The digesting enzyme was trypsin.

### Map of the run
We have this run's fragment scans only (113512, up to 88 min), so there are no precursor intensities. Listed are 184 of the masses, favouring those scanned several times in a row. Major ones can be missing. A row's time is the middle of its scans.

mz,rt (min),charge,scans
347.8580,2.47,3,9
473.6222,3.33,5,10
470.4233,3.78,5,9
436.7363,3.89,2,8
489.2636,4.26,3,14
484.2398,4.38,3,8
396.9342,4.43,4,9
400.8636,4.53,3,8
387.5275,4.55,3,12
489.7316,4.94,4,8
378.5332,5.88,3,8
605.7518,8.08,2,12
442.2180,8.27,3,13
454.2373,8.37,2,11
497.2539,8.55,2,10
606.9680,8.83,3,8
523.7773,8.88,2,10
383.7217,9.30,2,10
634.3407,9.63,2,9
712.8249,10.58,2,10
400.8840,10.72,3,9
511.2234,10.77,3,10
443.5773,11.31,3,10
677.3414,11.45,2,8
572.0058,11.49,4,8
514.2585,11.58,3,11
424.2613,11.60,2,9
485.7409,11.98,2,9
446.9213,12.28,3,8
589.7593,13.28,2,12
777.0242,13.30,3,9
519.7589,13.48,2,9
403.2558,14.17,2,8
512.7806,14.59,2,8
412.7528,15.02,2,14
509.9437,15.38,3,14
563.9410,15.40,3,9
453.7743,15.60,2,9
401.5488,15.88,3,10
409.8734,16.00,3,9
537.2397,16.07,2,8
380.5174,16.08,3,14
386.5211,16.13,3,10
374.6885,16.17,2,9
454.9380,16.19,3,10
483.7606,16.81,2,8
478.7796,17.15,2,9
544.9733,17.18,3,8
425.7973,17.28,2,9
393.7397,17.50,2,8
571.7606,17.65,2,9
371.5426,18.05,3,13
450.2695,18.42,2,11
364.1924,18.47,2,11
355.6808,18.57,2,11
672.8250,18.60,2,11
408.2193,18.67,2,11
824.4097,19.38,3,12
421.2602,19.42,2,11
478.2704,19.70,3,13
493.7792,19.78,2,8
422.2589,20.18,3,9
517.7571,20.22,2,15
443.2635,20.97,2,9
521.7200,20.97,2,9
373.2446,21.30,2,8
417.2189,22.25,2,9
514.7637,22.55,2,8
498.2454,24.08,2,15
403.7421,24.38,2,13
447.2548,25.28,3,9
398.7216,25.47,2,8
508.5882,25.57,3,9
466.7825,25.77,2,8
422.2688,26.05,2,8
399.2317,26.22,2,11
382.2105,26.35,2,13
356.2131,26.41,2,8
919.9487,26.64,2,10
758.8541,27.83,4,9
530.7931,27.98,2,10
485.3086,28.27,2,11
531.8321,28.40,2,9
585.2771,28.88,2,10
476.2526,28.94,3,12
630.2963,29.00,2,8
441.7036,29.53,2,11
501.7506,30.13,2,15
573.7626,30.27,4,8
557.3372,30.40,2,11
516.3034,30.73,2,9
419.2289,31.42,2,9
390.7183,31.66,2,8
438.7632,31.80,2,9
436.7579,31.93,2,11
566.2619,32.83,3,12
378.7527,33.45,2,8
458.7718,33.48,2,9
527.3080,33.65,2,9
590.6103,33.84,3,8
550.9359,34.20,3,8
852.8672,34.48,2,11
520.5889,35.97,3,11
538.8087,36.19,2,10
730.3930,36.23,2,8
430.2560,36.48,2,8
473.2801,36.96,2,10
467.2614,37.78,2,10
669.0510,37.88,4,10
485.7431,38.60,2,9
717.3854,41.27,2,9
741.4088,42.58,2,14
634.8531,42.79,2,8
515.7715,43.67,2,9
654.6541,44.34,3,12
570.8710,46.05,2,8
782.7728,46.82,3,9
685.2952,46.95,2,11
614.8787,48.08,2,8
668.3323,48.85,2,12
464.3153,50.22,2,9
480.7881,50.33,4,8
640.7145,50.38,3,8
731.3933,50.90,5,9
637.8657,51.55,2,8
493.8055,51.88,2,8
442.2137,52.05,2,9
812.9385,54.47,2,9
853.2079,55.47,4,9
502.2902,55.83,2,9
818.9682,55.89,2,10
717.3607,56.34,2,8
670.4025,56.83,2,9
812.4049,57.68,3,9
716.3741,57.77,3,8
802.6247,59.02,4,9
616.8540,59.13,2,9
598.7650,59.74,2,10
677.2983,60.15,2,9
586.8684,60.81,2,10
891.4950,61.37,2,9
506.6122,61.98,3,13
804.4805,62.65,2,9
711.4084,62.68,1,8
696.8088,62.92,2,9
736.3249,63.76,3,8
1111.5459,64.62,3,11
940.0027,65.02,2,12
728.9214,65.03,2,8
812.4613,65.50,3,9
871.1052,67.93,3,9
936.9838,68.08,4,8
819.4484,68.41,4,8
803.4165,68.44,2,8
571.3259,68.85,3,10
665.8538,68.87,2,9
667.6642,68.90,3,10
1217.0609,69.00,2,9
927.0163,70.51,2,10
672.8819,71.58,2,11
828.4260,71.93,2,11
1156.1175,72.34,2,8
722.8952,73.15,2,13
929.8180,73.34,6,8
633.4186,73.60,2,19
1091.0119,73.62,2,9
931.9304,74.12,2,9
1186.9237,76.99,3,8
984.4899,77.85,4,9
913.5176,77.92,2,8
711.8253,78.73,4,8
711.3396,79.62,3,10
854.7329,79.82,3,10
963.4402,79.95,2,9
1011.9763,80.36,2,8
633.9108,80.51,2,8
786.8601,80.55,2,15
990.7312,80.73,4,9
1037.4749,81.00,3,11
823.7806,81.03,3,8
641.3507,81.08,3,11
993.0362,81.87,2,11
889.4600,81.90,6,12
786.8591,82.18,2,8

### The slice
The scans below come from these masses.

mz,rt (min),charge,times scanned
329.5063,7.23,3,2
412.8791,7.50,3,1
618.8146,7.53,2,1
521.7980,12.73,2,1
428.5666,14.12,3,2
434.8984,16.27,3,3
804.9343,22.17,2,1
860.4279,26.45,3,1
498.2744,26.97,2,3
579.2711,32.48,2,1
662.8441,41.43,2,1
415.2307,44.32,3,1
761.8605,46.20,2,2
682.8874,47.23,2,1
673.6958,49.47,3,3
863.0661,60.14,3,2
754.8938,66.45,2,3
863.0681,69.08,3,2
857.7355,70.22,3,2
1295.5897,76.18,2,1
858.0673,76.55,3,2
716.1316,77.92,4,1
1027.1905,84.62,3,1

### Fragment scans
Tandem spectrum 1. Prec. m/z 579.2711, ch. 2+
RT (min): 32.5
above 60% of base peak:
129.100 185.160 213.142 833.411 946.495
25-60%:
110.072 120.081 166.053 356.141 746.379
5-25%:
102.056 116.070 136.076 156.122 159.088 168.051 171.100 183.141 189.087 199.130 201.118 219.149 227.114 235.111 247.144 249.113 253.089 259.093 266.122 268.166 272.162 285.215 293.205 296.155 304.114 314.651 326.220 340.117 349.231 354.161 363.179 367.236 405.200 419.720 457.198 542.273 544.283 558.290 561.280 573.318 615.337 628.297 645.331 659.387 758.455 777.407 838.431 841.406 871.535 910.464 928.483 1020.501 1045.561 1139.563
What it could be: no peptide assigned

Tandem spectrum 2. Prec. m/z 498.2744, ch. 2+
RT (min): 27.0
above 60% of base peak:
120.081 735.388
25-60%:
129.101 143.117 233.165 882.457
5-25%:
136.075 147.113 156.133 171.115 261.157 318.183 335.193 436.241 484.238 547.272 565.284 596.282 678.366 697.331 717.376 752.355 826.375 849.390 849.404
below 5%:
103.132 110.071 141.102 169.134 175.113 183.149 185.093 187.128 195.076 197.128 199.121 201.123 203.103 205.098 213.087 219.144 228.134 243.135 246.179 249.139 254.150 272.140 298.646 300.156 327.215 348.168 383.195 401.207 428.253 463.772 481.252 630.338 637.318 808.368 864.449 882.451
What it could be:
  IFGIETTSK (confident)
Annotated peaks:
  735.388 y7
  120.081 imm(F)
  233.165 a2
  882.457 y8
  129.101 y1-H2O
  565.284 y5
  436.241 y4
  261.157 b2
  147.113 y1
  335.193 y3
  318.183 b3
  717.376 y7-H2O
  678.366 y6
  547.272 y5-H2O
  300.156 int. GIE
  864.449 y8-H2O
  185.093 int. TT-H2O
  203.103 int. TT
  205.098 int. FG
  243.135 int. IE

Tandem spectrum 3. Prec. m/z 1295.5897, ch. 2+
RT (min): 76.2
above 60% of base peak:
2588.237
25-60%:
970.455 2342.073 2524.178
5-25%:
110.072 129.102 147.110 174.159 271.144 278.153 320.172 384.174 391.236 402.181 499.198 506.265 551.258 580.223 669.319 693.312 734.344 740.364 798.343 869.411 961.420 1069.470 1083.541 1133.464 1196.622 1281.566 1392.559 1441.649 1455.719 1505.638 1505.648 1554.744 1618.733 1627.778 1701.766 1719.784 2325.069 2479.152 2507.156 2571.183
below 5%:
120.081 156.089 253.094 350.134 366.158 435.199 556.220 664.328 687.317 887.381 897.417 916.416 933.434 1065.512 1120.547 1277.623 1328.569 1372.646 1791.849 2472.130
What it could be:
  M[Oxidation]VHN[Deamidated]GIEYGDMQLITEAYDIMK via the M+2 peak (fairly confident)
Annotated peaks:
  2342.073 y20
  970.455 y8
  1392.559 b12
  110.072 imm(H)
  384.174 b3
  669.319 y5
  1505.638 b13
  129.102 y1-H2O
  278.153 y2
  740.364 y6
  506.265 y4
  147.110 y1
  1133.464 b10
  1083.541 y9
  798.343 b7
  869.411 y7
  391.236 y3
  499.198 b4
  320.172 b3-CH4SO
  1196.622 y10
  1618.733 b14
  961.420 b8
  2325.069 y20-NH3
  1455.719 y12
  1627.778 y14
  734.344 b7-CH4SO
  1701.766 b15-H2O
  1441.649 b13-CH4SO
  1719.784 b15
  916.416 b16-NH3++
  435.199 b4-CH4SO
  350.134 int. EYG
  1328.569 b12-CH4SO
  253.094 int. HN[Deamidated]
  897.417 b8-CH4SO
  366.158 b3-H2O
  1065.512 y9-H2O
  556.220 b5

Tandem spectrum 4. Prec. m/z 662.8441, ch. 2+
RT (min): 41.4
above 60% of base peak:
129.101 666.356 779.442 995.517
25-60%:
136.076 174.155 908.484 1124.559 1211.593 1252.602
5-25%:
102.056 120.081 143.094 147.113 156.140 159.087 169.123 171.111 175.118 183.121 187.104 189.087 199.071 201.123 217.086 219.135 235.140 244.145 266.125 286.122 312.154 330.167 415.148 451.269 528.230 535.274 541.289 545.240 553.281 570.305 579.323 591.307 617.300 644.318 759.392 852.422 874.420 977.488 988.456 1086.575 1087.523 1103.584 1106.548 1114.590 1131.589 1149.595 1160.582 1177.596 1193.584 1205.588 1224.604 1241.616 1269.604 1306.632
What it could be:
  LSESEISQYLR (confident)
Annotated peaks:
  666.356 y5
  995.517 y8
  779.442 y6
  1124.559 y9
  1211.593 y10
  908.484 y7
  136.076 imm(Y)
  201.123 b2
  102.056 imm(E)
  175.118 y1
  579.323 y4
  312.154 b3-H2O
  1106.548 y9-H2O
  451.269 y3
  874.420 b8
  330.167 b3
  528.230 b5-H2O
  1193.584 y10-H2O

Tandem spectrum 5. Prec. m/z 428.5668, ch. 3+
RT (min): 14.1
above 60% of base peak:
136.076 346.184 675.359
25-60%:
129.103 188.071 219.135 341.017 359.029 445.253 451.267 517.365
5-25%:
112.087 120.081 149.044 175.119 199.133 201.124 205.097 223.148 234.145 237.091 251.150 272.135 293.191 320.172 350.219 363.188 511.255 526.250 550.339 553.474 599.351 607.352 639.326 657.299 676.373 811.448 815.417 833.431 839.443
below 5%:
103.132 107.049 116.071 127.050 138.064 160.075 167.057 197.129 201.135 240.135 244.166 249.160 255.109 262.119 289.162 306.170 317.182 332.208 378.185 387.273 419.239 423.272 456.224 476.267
What it could be:
  SIHIVGS[Dehydrated]YVGNR (fairly confident)
Annotated peaks:
  136.076 imm(Y)
  346.184 y3
  445.253 y4
  451.267 b4
  811.448 a8
  175.119 y1
  251.150 int. IH
  550.339 b5
  676.373 b7
  815.417 y8-H2O
  320.172 b3-H2O
  607.352 b6
  839.443 b8
  201.124 b2
  272.135 y2-NH3
  833.431 y8
  112.087 imm(R-NH3)
  350.219 int. HIV
  423.272 a4
  289.162 y2
  127.050 int. GS[Dehydrated]

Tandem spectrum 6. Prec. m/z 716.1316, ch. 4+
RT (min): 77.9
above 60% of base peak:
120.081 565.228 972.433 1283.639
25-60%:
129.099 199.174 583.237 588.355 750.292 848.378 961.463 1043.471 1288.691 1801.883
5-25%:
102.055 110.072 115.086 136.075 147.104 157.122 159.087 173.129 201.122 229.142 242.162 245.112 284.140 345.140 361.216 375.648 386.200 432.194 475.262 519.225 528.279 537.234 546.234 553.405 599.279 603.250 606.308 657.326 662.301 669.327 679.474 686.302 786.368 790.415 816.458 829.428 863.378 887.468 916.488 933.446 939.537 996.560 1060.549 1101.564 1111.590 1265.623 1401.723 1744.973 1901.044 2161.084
What it could be:
  DKADVDGFLVGGASLKPEFVDIINSRV (fairly confident)
Annotated peaks:
  120.081 imm(F)
  1288.691 y11
  961.463 b9
  848.378 b8
  816.458 y7
  475.262 y4
  1901.044 y18
  2161.084 b21
  1744.973 y16
  361.216 y3
  102.055 imm(E)

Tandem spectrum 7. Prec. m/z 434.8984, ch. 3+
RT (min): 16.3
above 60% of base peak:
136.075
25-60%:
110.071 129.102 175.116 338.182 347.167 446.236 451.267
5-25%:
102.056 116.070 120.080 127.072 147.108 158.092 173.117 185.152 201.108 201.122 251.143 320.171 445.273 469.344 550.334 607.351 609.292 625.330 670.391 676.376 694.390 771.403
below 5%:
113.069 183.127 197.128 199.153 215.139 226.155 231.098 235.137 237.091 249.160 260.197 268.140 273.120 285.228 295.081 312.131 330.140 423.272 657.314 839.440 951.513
Compared with scan 5, the neutral mass is about 18.99 Da heavier. The peaks in common include scan 5's b2, b4, b5, b6 and y1.
What it could be:
  SIHIVGSYVGN[Deamidated]R (confident)
Annotated peaks:
  136.075 imm(Y)
  347.167 y3
  338.182 b3
  175.116 y1
  446.236 y4
  110.071 imm(H)
  451.267 b4
  676.376 b7-H2O
  694.390 b7
  158.092 y1-NH3
  607.351 b6
  550.334 b5
  320.171 b3-H2O
  609.292 y5
  201.122 b2
  330.140 y3-NH3
  839.440 b8-H2O
  423.272 a4
  273.120 y2-NH3

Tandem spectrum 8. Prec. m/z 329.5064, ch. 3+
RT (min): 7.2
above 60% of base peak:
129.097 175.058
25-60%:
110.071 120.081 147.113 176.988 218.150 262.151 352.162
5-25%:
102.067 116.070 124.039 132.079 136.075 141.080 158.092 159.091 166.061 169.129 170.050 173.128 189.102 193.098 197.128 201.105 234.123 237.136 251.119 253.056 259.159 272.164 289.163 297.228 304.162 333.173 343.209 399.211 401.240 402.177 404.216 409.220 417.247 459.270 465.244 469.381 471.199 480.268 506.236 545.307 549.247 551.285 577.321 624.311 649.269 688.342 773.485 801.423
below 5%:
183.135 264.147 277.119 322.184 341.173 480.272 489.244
What it could be:
  NALHFADAK (confident)
Annotated peaks:
  120.081 imm(F)
  110.071 imm(H)
  218.150 y2
  147.113 y1
  688.342 y6
  551.285 y5
  158.092 a2
  471.199 int. HFAD
  333.173 y3
  801.423 y7
  404.216 y4
  322.184 int. ALH
Likely also present: GYKPVPVPHAPR, charge 4, m/z 330.19; its peaks: y3 343.209, y4 480.268, b5 545.307, y5 577.321

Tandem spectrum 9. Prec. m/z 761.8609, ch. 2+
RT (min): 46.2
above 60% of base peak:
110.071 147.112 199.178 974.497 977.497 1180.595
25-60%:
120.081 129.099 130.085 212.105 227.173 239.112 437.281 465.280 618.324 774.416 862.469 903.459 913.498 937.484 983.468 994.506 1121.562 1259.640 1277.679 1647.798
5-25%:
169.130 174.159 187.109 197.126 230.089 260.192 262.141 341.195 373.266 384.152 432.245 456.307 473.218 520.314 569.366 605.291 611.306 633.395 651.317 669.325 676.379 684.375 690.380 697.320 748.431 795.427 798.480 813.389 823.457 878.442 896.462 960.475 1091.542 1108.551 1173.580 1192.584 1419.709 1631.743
What it could be:
  ADNTFAEGVWGIDK (confident)
Annotated peaks:
  147.112 y1
  974.497 y9
  130.085 y1-NH3
  1121.562 y10
  618.324 y5
  774.416 y7
  903.459 y8
  120.081 imm(F)
  432.245 y4
  262.141 y2
  384.152 b4-H2O

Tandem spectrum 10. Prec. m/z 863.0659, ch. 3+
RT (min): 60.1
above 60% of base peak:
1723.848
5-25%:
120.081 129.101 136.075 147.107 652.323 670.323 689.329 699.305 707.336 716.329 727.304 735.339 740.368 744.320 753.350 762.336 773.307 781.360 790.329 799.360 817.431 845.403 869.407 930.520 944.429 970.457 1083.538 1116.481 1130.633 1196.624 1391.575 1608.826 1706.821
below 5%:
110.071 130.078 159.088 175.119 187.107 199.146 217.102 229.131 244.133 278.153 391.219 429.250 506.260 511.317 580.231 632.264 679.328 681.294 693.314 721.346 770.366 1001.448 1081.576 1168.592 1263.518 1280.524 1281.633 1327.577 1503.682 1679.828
What it could be:
  MVHNGIEYGDM[Oxidation]QLITEAYDIMK (confident)
Annotated peaks:
  970.457 y8
  1083.538 y9
  781.360 b7
  744.320 b13-NH3++
  1391.575 b12
  652.323 b6
  1116.481 b10
  129.101 y1-H2O
  944.429 b8
  740.368 y6
  136.075 imm(Y)
  869.407 y7
  1196.624 y10
  1327.577 b12-CH4SO
  1263.518 b11
  278.153 y2
  110.071 imm(H)
  506.260 y4
  632.264 b11++
  1001.448 b9

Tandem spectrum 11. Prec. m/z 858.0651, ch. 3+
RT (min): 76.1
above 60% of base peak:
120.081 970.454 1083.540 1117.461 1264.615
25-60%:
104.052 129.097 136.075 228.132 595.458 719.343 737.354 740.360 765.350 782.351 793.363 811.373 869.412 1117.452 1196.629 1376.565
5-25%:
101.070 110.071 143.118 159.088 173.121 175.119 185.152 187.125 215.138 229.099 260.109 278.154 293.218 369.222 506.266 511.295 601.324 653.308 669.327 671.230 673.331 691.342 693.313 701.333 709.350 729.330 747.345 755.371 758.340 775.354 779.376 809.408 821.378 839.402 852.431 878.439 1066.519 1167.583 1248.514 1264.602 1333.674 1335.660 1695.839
Against scan 10, the neutral mass is about 15.00 Da lighter. Recurring here: that scan's y2, y4, y6, y7, y8, y9 and y10. Shifted by that mass: scan 10's b11 to 1248.514, b12 to 1376.565.
What it could be:
  MVHN[Deamidated]GIEYGDMQLITEAYDIMK (fairly confident)
Annotated peaks:
  970.454 y8
  1117.461 b10
  1083.540 y9
  782.351 b7
  136.075 imm(Y)
  740.360 y6
  104.052 imm(M)
  869.412 y7
  1196.629 y10
  793.363 b14-NH3++
  1376.565 b12
  669.327 y5
  1066.519 y9-NH3
  1248.514 b11
  101.070 imm(Q)
  110.071 imm(H)
  653.308 b6
  278.154 y2
  506.266 y4

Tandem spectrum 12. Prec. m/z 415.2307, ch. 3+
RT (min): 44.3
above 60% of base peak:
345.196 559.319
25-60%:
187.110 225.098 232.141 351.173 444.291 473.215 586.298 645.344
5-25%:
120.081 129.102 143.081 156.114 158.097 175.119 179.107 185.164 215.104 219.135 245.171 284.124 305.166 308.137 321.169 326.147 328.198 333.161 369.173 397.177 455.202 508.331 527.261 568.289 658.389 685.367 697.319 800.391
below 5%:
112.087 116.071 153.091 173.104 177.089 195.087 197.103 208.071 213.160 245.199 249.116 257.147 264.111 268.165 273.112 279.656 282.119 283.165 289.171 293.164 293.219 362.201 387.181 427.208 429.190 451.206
What it could be:
  SHTFLVDVLGR (confident)
Annotated peaks:
  559.319 y5
  586.298 b5
  444.291 y4
  232.141 y2
  473.215 b4
  225.098 b2
  326.147 b3
  455.202 b4-H2O
  568.289 b5-H2O
  175.119 y1
  800.391 b7
  215.104 int. VD
  308.137 b3-H2O
  658.389 y6
  328.198 y3-NH3
  120.081 imm(F)
  685.367 b6
  185.164 int. LV-CO
  213.160 int. LV
  197.103 a2
  112.087 imm(R-NH3)

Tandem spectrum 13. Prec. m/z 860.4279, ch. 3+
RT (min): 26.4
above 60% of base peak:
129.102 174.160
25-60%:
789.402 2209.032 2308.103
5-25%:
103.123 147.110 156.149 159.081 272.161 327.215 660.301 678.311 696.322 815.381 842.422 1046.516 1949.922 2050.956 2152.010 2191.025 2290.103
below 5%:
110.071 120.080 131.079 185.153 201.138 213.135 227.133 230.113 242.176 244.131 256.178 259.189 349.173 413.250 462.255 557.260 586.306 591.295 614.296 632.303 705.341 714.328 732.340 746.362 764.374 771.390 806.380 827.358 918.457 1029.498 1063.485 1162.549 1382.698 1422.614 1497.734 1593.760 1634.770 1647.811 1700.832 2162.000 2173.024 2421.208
What it could be:
  SAIVGTTSEVHDHVVENVNELSDK (confident)
Annotated peaks:
  129.102 y1-H2O
  2209.032 y20
  2308.103 y21
  272.161 b3
  2191.025 y20-H2O
  2290.103 y21-H2O
  2050.956 y18
  2152.010 y19
  1949.922 y17
  147.110 y1
  1634.770 y14
  705.341 y6
  1382.698 y12
  349.173 y3
  918.457 y8
  2421.208 y22
  462.255 y4
  1497.734 y13
  244.131 y2-H2O
  1029.498 y9-H2O
  110.071 imm(H)
  591.295 y5

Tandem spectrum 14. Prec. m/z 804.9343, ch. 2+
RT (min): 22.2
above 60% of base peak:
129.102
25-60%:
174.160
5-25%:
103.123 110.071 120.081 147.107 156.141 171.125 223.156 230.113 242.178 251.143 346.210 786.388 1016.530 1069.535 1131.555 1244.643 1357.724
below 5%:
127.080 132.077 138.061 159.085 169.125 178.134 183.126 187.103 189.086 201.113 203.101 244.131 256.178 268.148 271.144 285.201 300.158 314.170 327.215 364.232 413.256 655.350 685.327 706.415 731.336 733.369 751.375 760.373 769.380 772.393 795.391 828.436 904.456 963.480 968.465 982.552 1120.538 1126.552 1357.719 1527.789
What it could be:
  HILLDSTHFQQIR via the M+1 peak (leaning)
Annotated peaks:
  1357.724 y11
  223.156 a2
  110.071 imm(H)
  1131.555 y9
  1016.530 y8
  1244.643 y10
  120.081 imm(F)
  364.232 b3

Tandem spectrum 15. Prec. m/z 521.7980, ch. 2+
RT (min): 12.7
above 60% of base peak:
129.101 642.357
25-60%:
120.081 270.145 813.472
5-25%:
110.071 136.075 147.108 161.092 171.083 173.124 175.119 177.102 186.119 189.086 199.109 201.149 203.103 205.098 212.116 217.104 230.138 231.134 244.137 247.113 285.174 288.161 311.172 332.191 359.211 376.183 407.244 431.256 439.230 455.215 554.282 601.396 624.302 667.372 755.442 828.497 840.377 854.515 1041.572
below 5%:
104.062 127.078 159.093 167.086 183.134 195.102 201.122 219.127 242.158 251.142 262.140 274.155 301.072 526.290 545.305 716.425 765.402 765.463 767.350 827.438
What it could be:
  STVLPNVQGK (confident)
Annotated peaks:
  129.101 y1-H2O
  642.357 y6
  270.145 b3-H2O
  755.442 y7
  189.086 b2
  854.515 y8
  311.172 int. PNV
  332.191 y3
  439.230 int. PNVQ
  161.092 a2
  431.256 y4
  545.305 y5

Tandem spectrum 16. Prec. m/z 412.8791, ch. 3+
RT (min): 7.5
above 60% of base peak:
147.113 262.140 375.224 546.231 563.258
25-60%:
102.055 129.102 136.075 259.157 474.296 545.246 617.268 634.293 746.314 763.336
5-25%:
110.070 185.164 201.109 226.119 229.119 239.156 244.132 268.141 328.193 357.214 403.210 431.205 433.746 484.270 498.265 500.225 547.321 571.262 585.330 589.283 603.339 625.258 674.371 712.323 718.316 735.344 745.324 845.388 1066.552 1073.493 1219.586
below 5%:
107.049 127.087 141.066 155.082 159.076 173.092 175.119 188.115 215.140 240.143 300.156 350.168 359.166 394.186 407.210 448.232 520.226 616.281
What it could be:
  QRYDAEVLDK (confident)
Annotated peaks:
  563.258 b4
  262.140 y2
  147.113 y1
  546.231 b4-NH3
  375.224 y3
  102.055 imm(E)
  763.336 b6
  474.296 y4
  634.293 b5
  129.102 y1-H2O
  617.268 b5-NH3
  746.314 b6-NH3
  136.075 imm(Y)
  545.246 b4-H2O
  585.330 y5-H2O
  268.141 b2-NH3
  603.339 y5
  244.132 y2-H2O
  845.388 b7-NH3
  735.344 a6
  431.205 b3-NH3
  229.119 int. EV
  745.324 b6-H2O
  674.371 y6
  1073.493 b9-NH3
  357.214 y3-H2O
  448.232 b3
  616.281 b5-H2O
  188.115 y3++
  300.156 int. AEV

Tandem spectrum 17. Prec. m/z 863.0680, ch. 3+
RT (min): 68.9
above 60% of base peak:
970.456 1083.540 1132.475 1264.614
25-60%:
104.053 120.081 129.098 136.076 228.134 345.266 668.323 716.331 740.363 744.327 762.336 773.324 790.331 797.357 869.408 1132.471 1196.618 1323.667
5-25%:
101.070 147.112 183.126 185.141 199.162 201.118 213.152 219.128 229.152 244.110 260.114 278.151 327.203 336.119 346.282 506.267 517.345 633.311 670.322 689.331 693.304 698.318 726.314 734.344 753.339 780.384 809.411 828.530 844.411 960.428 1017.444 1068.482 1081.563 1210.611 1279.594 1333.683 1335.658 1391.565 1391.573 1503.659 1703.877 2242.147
The same precursor as scan 10, but 9 min later. A modification may sit on another residue here, which would move the fragments between the two sites. The peaks in common include that scan's b12, y2, y4, y6, y7, y8, y9 and y10.
What it could be:
  M[Oxidation]VHNGIEYGDMQLITEAYDIMK (confident)
Annotated peaks:
  970.456 y8
  1083.540 y9
  797.357 b7
  744.327 b13-NH3++
  136.076 imm(Y)
  1132.471 b10
  668.323 b6
  740.363 y6
  104.053 imm(M)
  869.408 y7
  1196.618 y10
  960.428 b8
  1391.573 b12
  147.112 y1
  101.070 imm(Q)
  278.151 y2
  336.119 int. YGD
  506.267 y4
  1017.444 b9

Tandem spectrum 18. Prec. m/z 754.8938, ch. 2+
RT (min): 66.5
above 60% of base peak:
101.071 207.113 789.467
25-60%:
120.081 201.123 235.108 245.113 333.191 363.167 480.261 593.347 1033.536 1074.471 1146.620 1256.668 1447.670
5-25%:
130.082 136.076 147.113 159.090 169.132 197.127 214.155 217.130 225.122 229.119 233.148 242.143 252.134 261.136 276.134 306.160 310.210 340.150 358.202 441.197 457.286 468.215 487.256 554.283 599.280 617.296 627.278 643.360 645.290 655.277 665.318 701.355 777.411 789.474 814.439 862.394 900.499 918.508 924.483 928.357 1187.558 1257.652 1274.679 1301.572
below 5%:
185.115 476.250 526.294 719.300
What it could be:
  SFQLDEPVIFWK (confident)
Annotated peaks:
  207.113 a2
  789.467 y6
  101.071 imm(Q)
  1033.536 y8
  480.261 y3
  1146.620 y9
  120.081 imm(F)
  333.191 y2
  363.167 b3
  235.108 b2
  1256.668 y10-H2O
  593.347 y4
  918.508 y7
  147.113 y1
  197.127 int. PV
  159.090 imm(W)
  900.499 y7-H2O
  1257.652 y10-NH3
  441.197 int. DEPV
  169.132 int. PV-CO
  276.134 int. FQ
  1274.679 y10
  643.360 int. PVIFW
  476.250 b4
Likely also present: DLVPFLEPYLPDEERDADK, charge 3, m/z 754.37; its peaks: b2 229.119, b7 814.439, y7 862.394, y9 1074.471, y10 1187.558, y12 1447.670

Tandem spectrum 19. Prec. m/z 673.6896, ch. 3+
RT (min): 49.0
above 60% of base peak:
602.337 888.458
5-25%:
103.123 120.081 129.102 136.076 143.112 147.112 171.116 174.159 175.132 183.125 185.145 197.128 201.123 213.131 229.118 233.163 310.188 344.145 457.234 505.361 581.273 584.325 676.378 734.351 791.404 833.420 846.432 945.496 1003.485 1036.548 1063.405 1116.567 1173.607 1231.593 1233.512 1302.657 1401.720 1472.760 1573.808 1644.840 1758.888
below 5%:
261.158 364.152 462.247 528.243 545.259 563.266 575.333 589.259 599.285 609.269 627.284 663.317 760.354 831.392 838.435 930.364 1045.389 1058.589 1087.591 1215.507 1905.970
What it could be:
  LFNATAVEDLVTRPTEDK (fairly confident)
Annotated peaks:
  120.081 imm(F)
  129.102 y1-H2O
  233.163 a2
  1401.720 y12
  1573.808 y14
  1302.657 y11
  1758.888 y16
  1472.760 y13
  147.112 y1
  846.432 b8
  945.496 y8
  1644.840 y15
  1173.607 b11
  261.158 b2
  1058.589 y9
  1905.970 y17

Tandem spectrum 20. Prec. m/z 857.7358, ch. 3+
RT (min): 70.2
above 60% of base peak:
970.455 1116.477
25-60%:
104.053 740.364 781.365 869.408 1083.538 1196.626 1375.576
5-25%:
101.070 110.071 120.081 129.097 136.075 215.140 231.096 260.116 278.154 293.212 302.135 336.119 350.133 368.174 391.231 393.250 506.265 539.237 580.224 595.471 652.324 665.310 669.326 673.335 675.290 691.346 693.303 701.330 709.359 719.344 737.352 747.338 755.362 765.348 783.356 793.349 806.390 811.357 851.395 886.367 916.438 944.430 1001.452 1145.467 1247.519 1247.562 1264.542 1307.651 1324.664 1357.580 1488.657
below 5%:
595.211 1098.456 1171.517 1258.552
Compared with scan 11, the neutral mass is about 0.99 Da lighter. Shared peaks include scan 11's y2, y4, y5, y6, y7, y8, y9 and y10. Shifted by that mass: scan 11's b6 to 652.324, b7 to 781.365, b10 to 1116.477, b11 to 1247.519, b12 to 1375.576.
What it could be:
  MVHNGIEYGDMQLITEAYDIMK (confident)
Annotated peaks:
  970.455 y8
  1116.477 b10
  1083.538 y9
  1375.576 b12
  781.365 b7
  740.364 y6
  104.053 imm(M)
  1196.626 y10
  869.408 y7
  1247.519 b11
  136.075 imm(Y)
  944.430 b8
  652.324 b6
  1488.657 b13
  669.326 y5
  506.265 y4
  278.154 y2
  101.070 imm(Q)
  336.119 int. YGD
  1357.580 b12-H2O
  1001.452 b9
  368.174 b3
  302.135 int. TEA
  350.133 int. EYG
  539.237 b5
  215.140 int. IT
  110.071 imm(H)
  916.438 a8
  231.096 int. TE
  851.395 y7-H2O
  1307.651 y11-NH3
  1098.456 b10-H2O

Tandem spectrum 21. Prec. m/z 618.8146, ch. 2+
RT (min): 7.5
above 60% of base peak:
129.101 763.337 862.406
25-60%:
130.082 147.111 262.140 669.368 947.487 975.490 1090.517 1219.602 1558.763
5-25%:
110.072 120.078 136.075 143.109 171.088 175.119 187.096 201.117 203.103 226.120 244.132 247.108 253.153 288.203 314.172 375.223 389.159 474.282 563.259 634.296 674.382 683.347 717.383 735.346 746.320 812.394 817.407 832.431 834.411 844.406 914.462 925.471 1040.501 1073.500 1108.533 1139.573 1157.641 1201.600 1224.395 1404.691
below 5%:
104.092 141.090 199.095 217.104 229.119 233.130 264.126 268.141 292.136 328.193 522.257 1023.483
Same neutral mass as scan 16, in a different charge state and at about the same time. Shared peaks include scan 16's b4, b5, b6, y1, y2 and y3.
What it could be:
  QRYDAEVLDK (confident)
Annotated peaks:
  129.101 y1-H2O
  763.337 b6
  862.406 b7
  1090.517 b9
  262.140 y2
  147.111 y1
  975.490 b8
  375.223 y3
  834.411 a7
  563.259 b4
  244.132 y2-H2O
  634.296 b5
  136.075 imm(Y)
  735.346 a6
  1073.500 b9-NH3
  229.119 int. EV
  268.141 b2-NH3

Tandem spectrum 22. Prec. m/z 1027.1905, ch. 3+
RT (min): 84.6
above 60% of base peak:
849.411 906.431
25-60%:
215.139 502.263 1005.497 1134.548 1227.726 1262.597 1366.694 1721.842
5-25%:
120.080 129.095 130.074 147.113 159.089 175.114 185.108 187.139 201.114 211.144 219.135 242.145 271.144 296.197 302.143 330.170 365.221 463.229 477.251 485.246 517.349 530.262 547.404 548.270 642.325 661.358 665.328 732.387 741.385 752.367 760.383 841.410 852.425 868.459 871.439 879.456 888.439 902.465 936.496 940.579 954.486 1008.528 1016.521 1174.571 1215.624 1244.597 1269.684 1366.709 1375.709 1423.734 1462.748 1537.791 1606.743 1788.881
What it could be:
  SLEFAIAQGQWLASLSIQEVGPSYPTER via the M+2 peak (leaning)
  SLEFAIAQGQ[Deamidated]WLASLSIQEVGPSYPTER via the M+1 peak (doubtful)
  SLEFAIAQ[Deamidated]GQWLASLSIQEVGPSYPTER via the M+1 peak (doubtful)
The 1 Da shift has two readings: isotope or deamidation.
Annotated peaks for the first candidate:
  906.431 y8
  849.411 y7
  1005.497 y9
  502.263 y4
  1262.597 y11
  1134.548 y10
  120.080 imm(F)
  548.270 b5
  159.089 imm(W)
  888.439 y8-H2O
  530.262 b5-H2O
  661.358 b6
  330.170 b3
  1375.709 y12
  665.328 y5
  1244.597 y11-H2O
  752.367 y6
  732.387 b7

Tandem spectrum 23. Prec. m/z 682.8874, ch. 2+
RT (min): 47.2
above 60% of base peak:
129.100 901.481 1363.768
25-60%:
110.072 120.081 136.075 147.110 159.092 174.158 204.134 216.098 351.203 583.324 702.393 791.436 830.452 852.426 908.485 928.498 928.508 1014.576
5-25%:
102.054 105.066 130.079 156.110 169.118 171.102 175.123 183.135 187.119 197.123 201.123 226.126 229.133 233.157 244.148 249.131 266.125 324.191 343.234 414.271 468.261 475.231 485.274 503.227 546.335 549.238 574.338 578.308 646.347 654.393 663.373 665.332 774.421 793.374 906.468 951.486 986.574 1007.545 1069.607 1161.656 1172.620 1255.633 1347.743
What it could be:
  [Gln->pyro-Glu]-QVLLHQQALFGK (confident)
Annotated peaks:
  901.481 b8
  120.081 imm(F)
  204.134 y2
  110.072 imm(H)
  147.110 y1
  1014.576 b9
  928.498 y8
  830.452 b7
  351.203 y3
  791.436 y7
  702.393 b6
  574.338 b5
  774.421 y7-NH3
  663.373 y6
  1161.656 b10
  324.191 b3
  546.335 a5
  986.574 a9
  646.347 y6-NH3

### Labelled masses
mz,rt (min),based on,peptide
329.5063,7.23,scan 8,NALHFADAK
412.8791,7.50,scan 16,QRYDAEVLDK
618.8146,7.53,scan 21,QRYDAEVLDK
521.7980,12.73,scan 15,STVLPNVQGK
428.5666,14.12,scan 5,SIHIVGS[Dehydrated]YVGNR
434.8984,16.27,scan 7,SIHIVGSYVGN[Deamidated]R
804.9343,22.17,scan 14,HILLDSTHFQQIR via the M+1 peak (uncertain)
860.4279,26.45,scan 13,SAIVGTTSEVHDHVVENVNELSDK
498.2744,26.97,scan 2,IFGIETTSK
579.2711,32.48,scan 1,not assigned
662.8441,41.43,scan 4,LSESEISQYLR
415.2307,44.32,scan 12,SHTFLVDVLGR
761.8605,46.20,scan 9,ADNTFAEGVWGIDK
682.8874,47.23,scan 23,[Gln->pyro-Glu]-QVLLHQQALFGK
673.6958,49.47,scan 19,LFNATAVEDLVTRPTEDK
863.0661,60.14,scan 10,MVHNGIEYGDM[Oxidation]QLITEAYDIMK
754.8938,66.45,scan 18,SFQLDEPVIFWK
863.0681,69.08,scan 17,M[Oxidation]VHNGIEYGDMQLITEAYDIMK
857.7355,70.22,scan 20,MVHNGIEYGDMQLITEAYDIMK
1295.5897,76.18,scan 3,M[Oxidation]VHN[Deamidated]GIEYGDMQLITEAYDIMK via the M+2 peak
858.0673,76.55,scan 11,MVHN[Deamidated]GIEYGDMQLITEAYDIMK
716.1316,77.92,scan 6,DKADVDGFLVGGASLKPEFVDIINSRV
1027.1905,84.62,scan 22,SLEFAIAQGQWLASLSIQEVGPSYPTER via the M+2 peak (uncertain)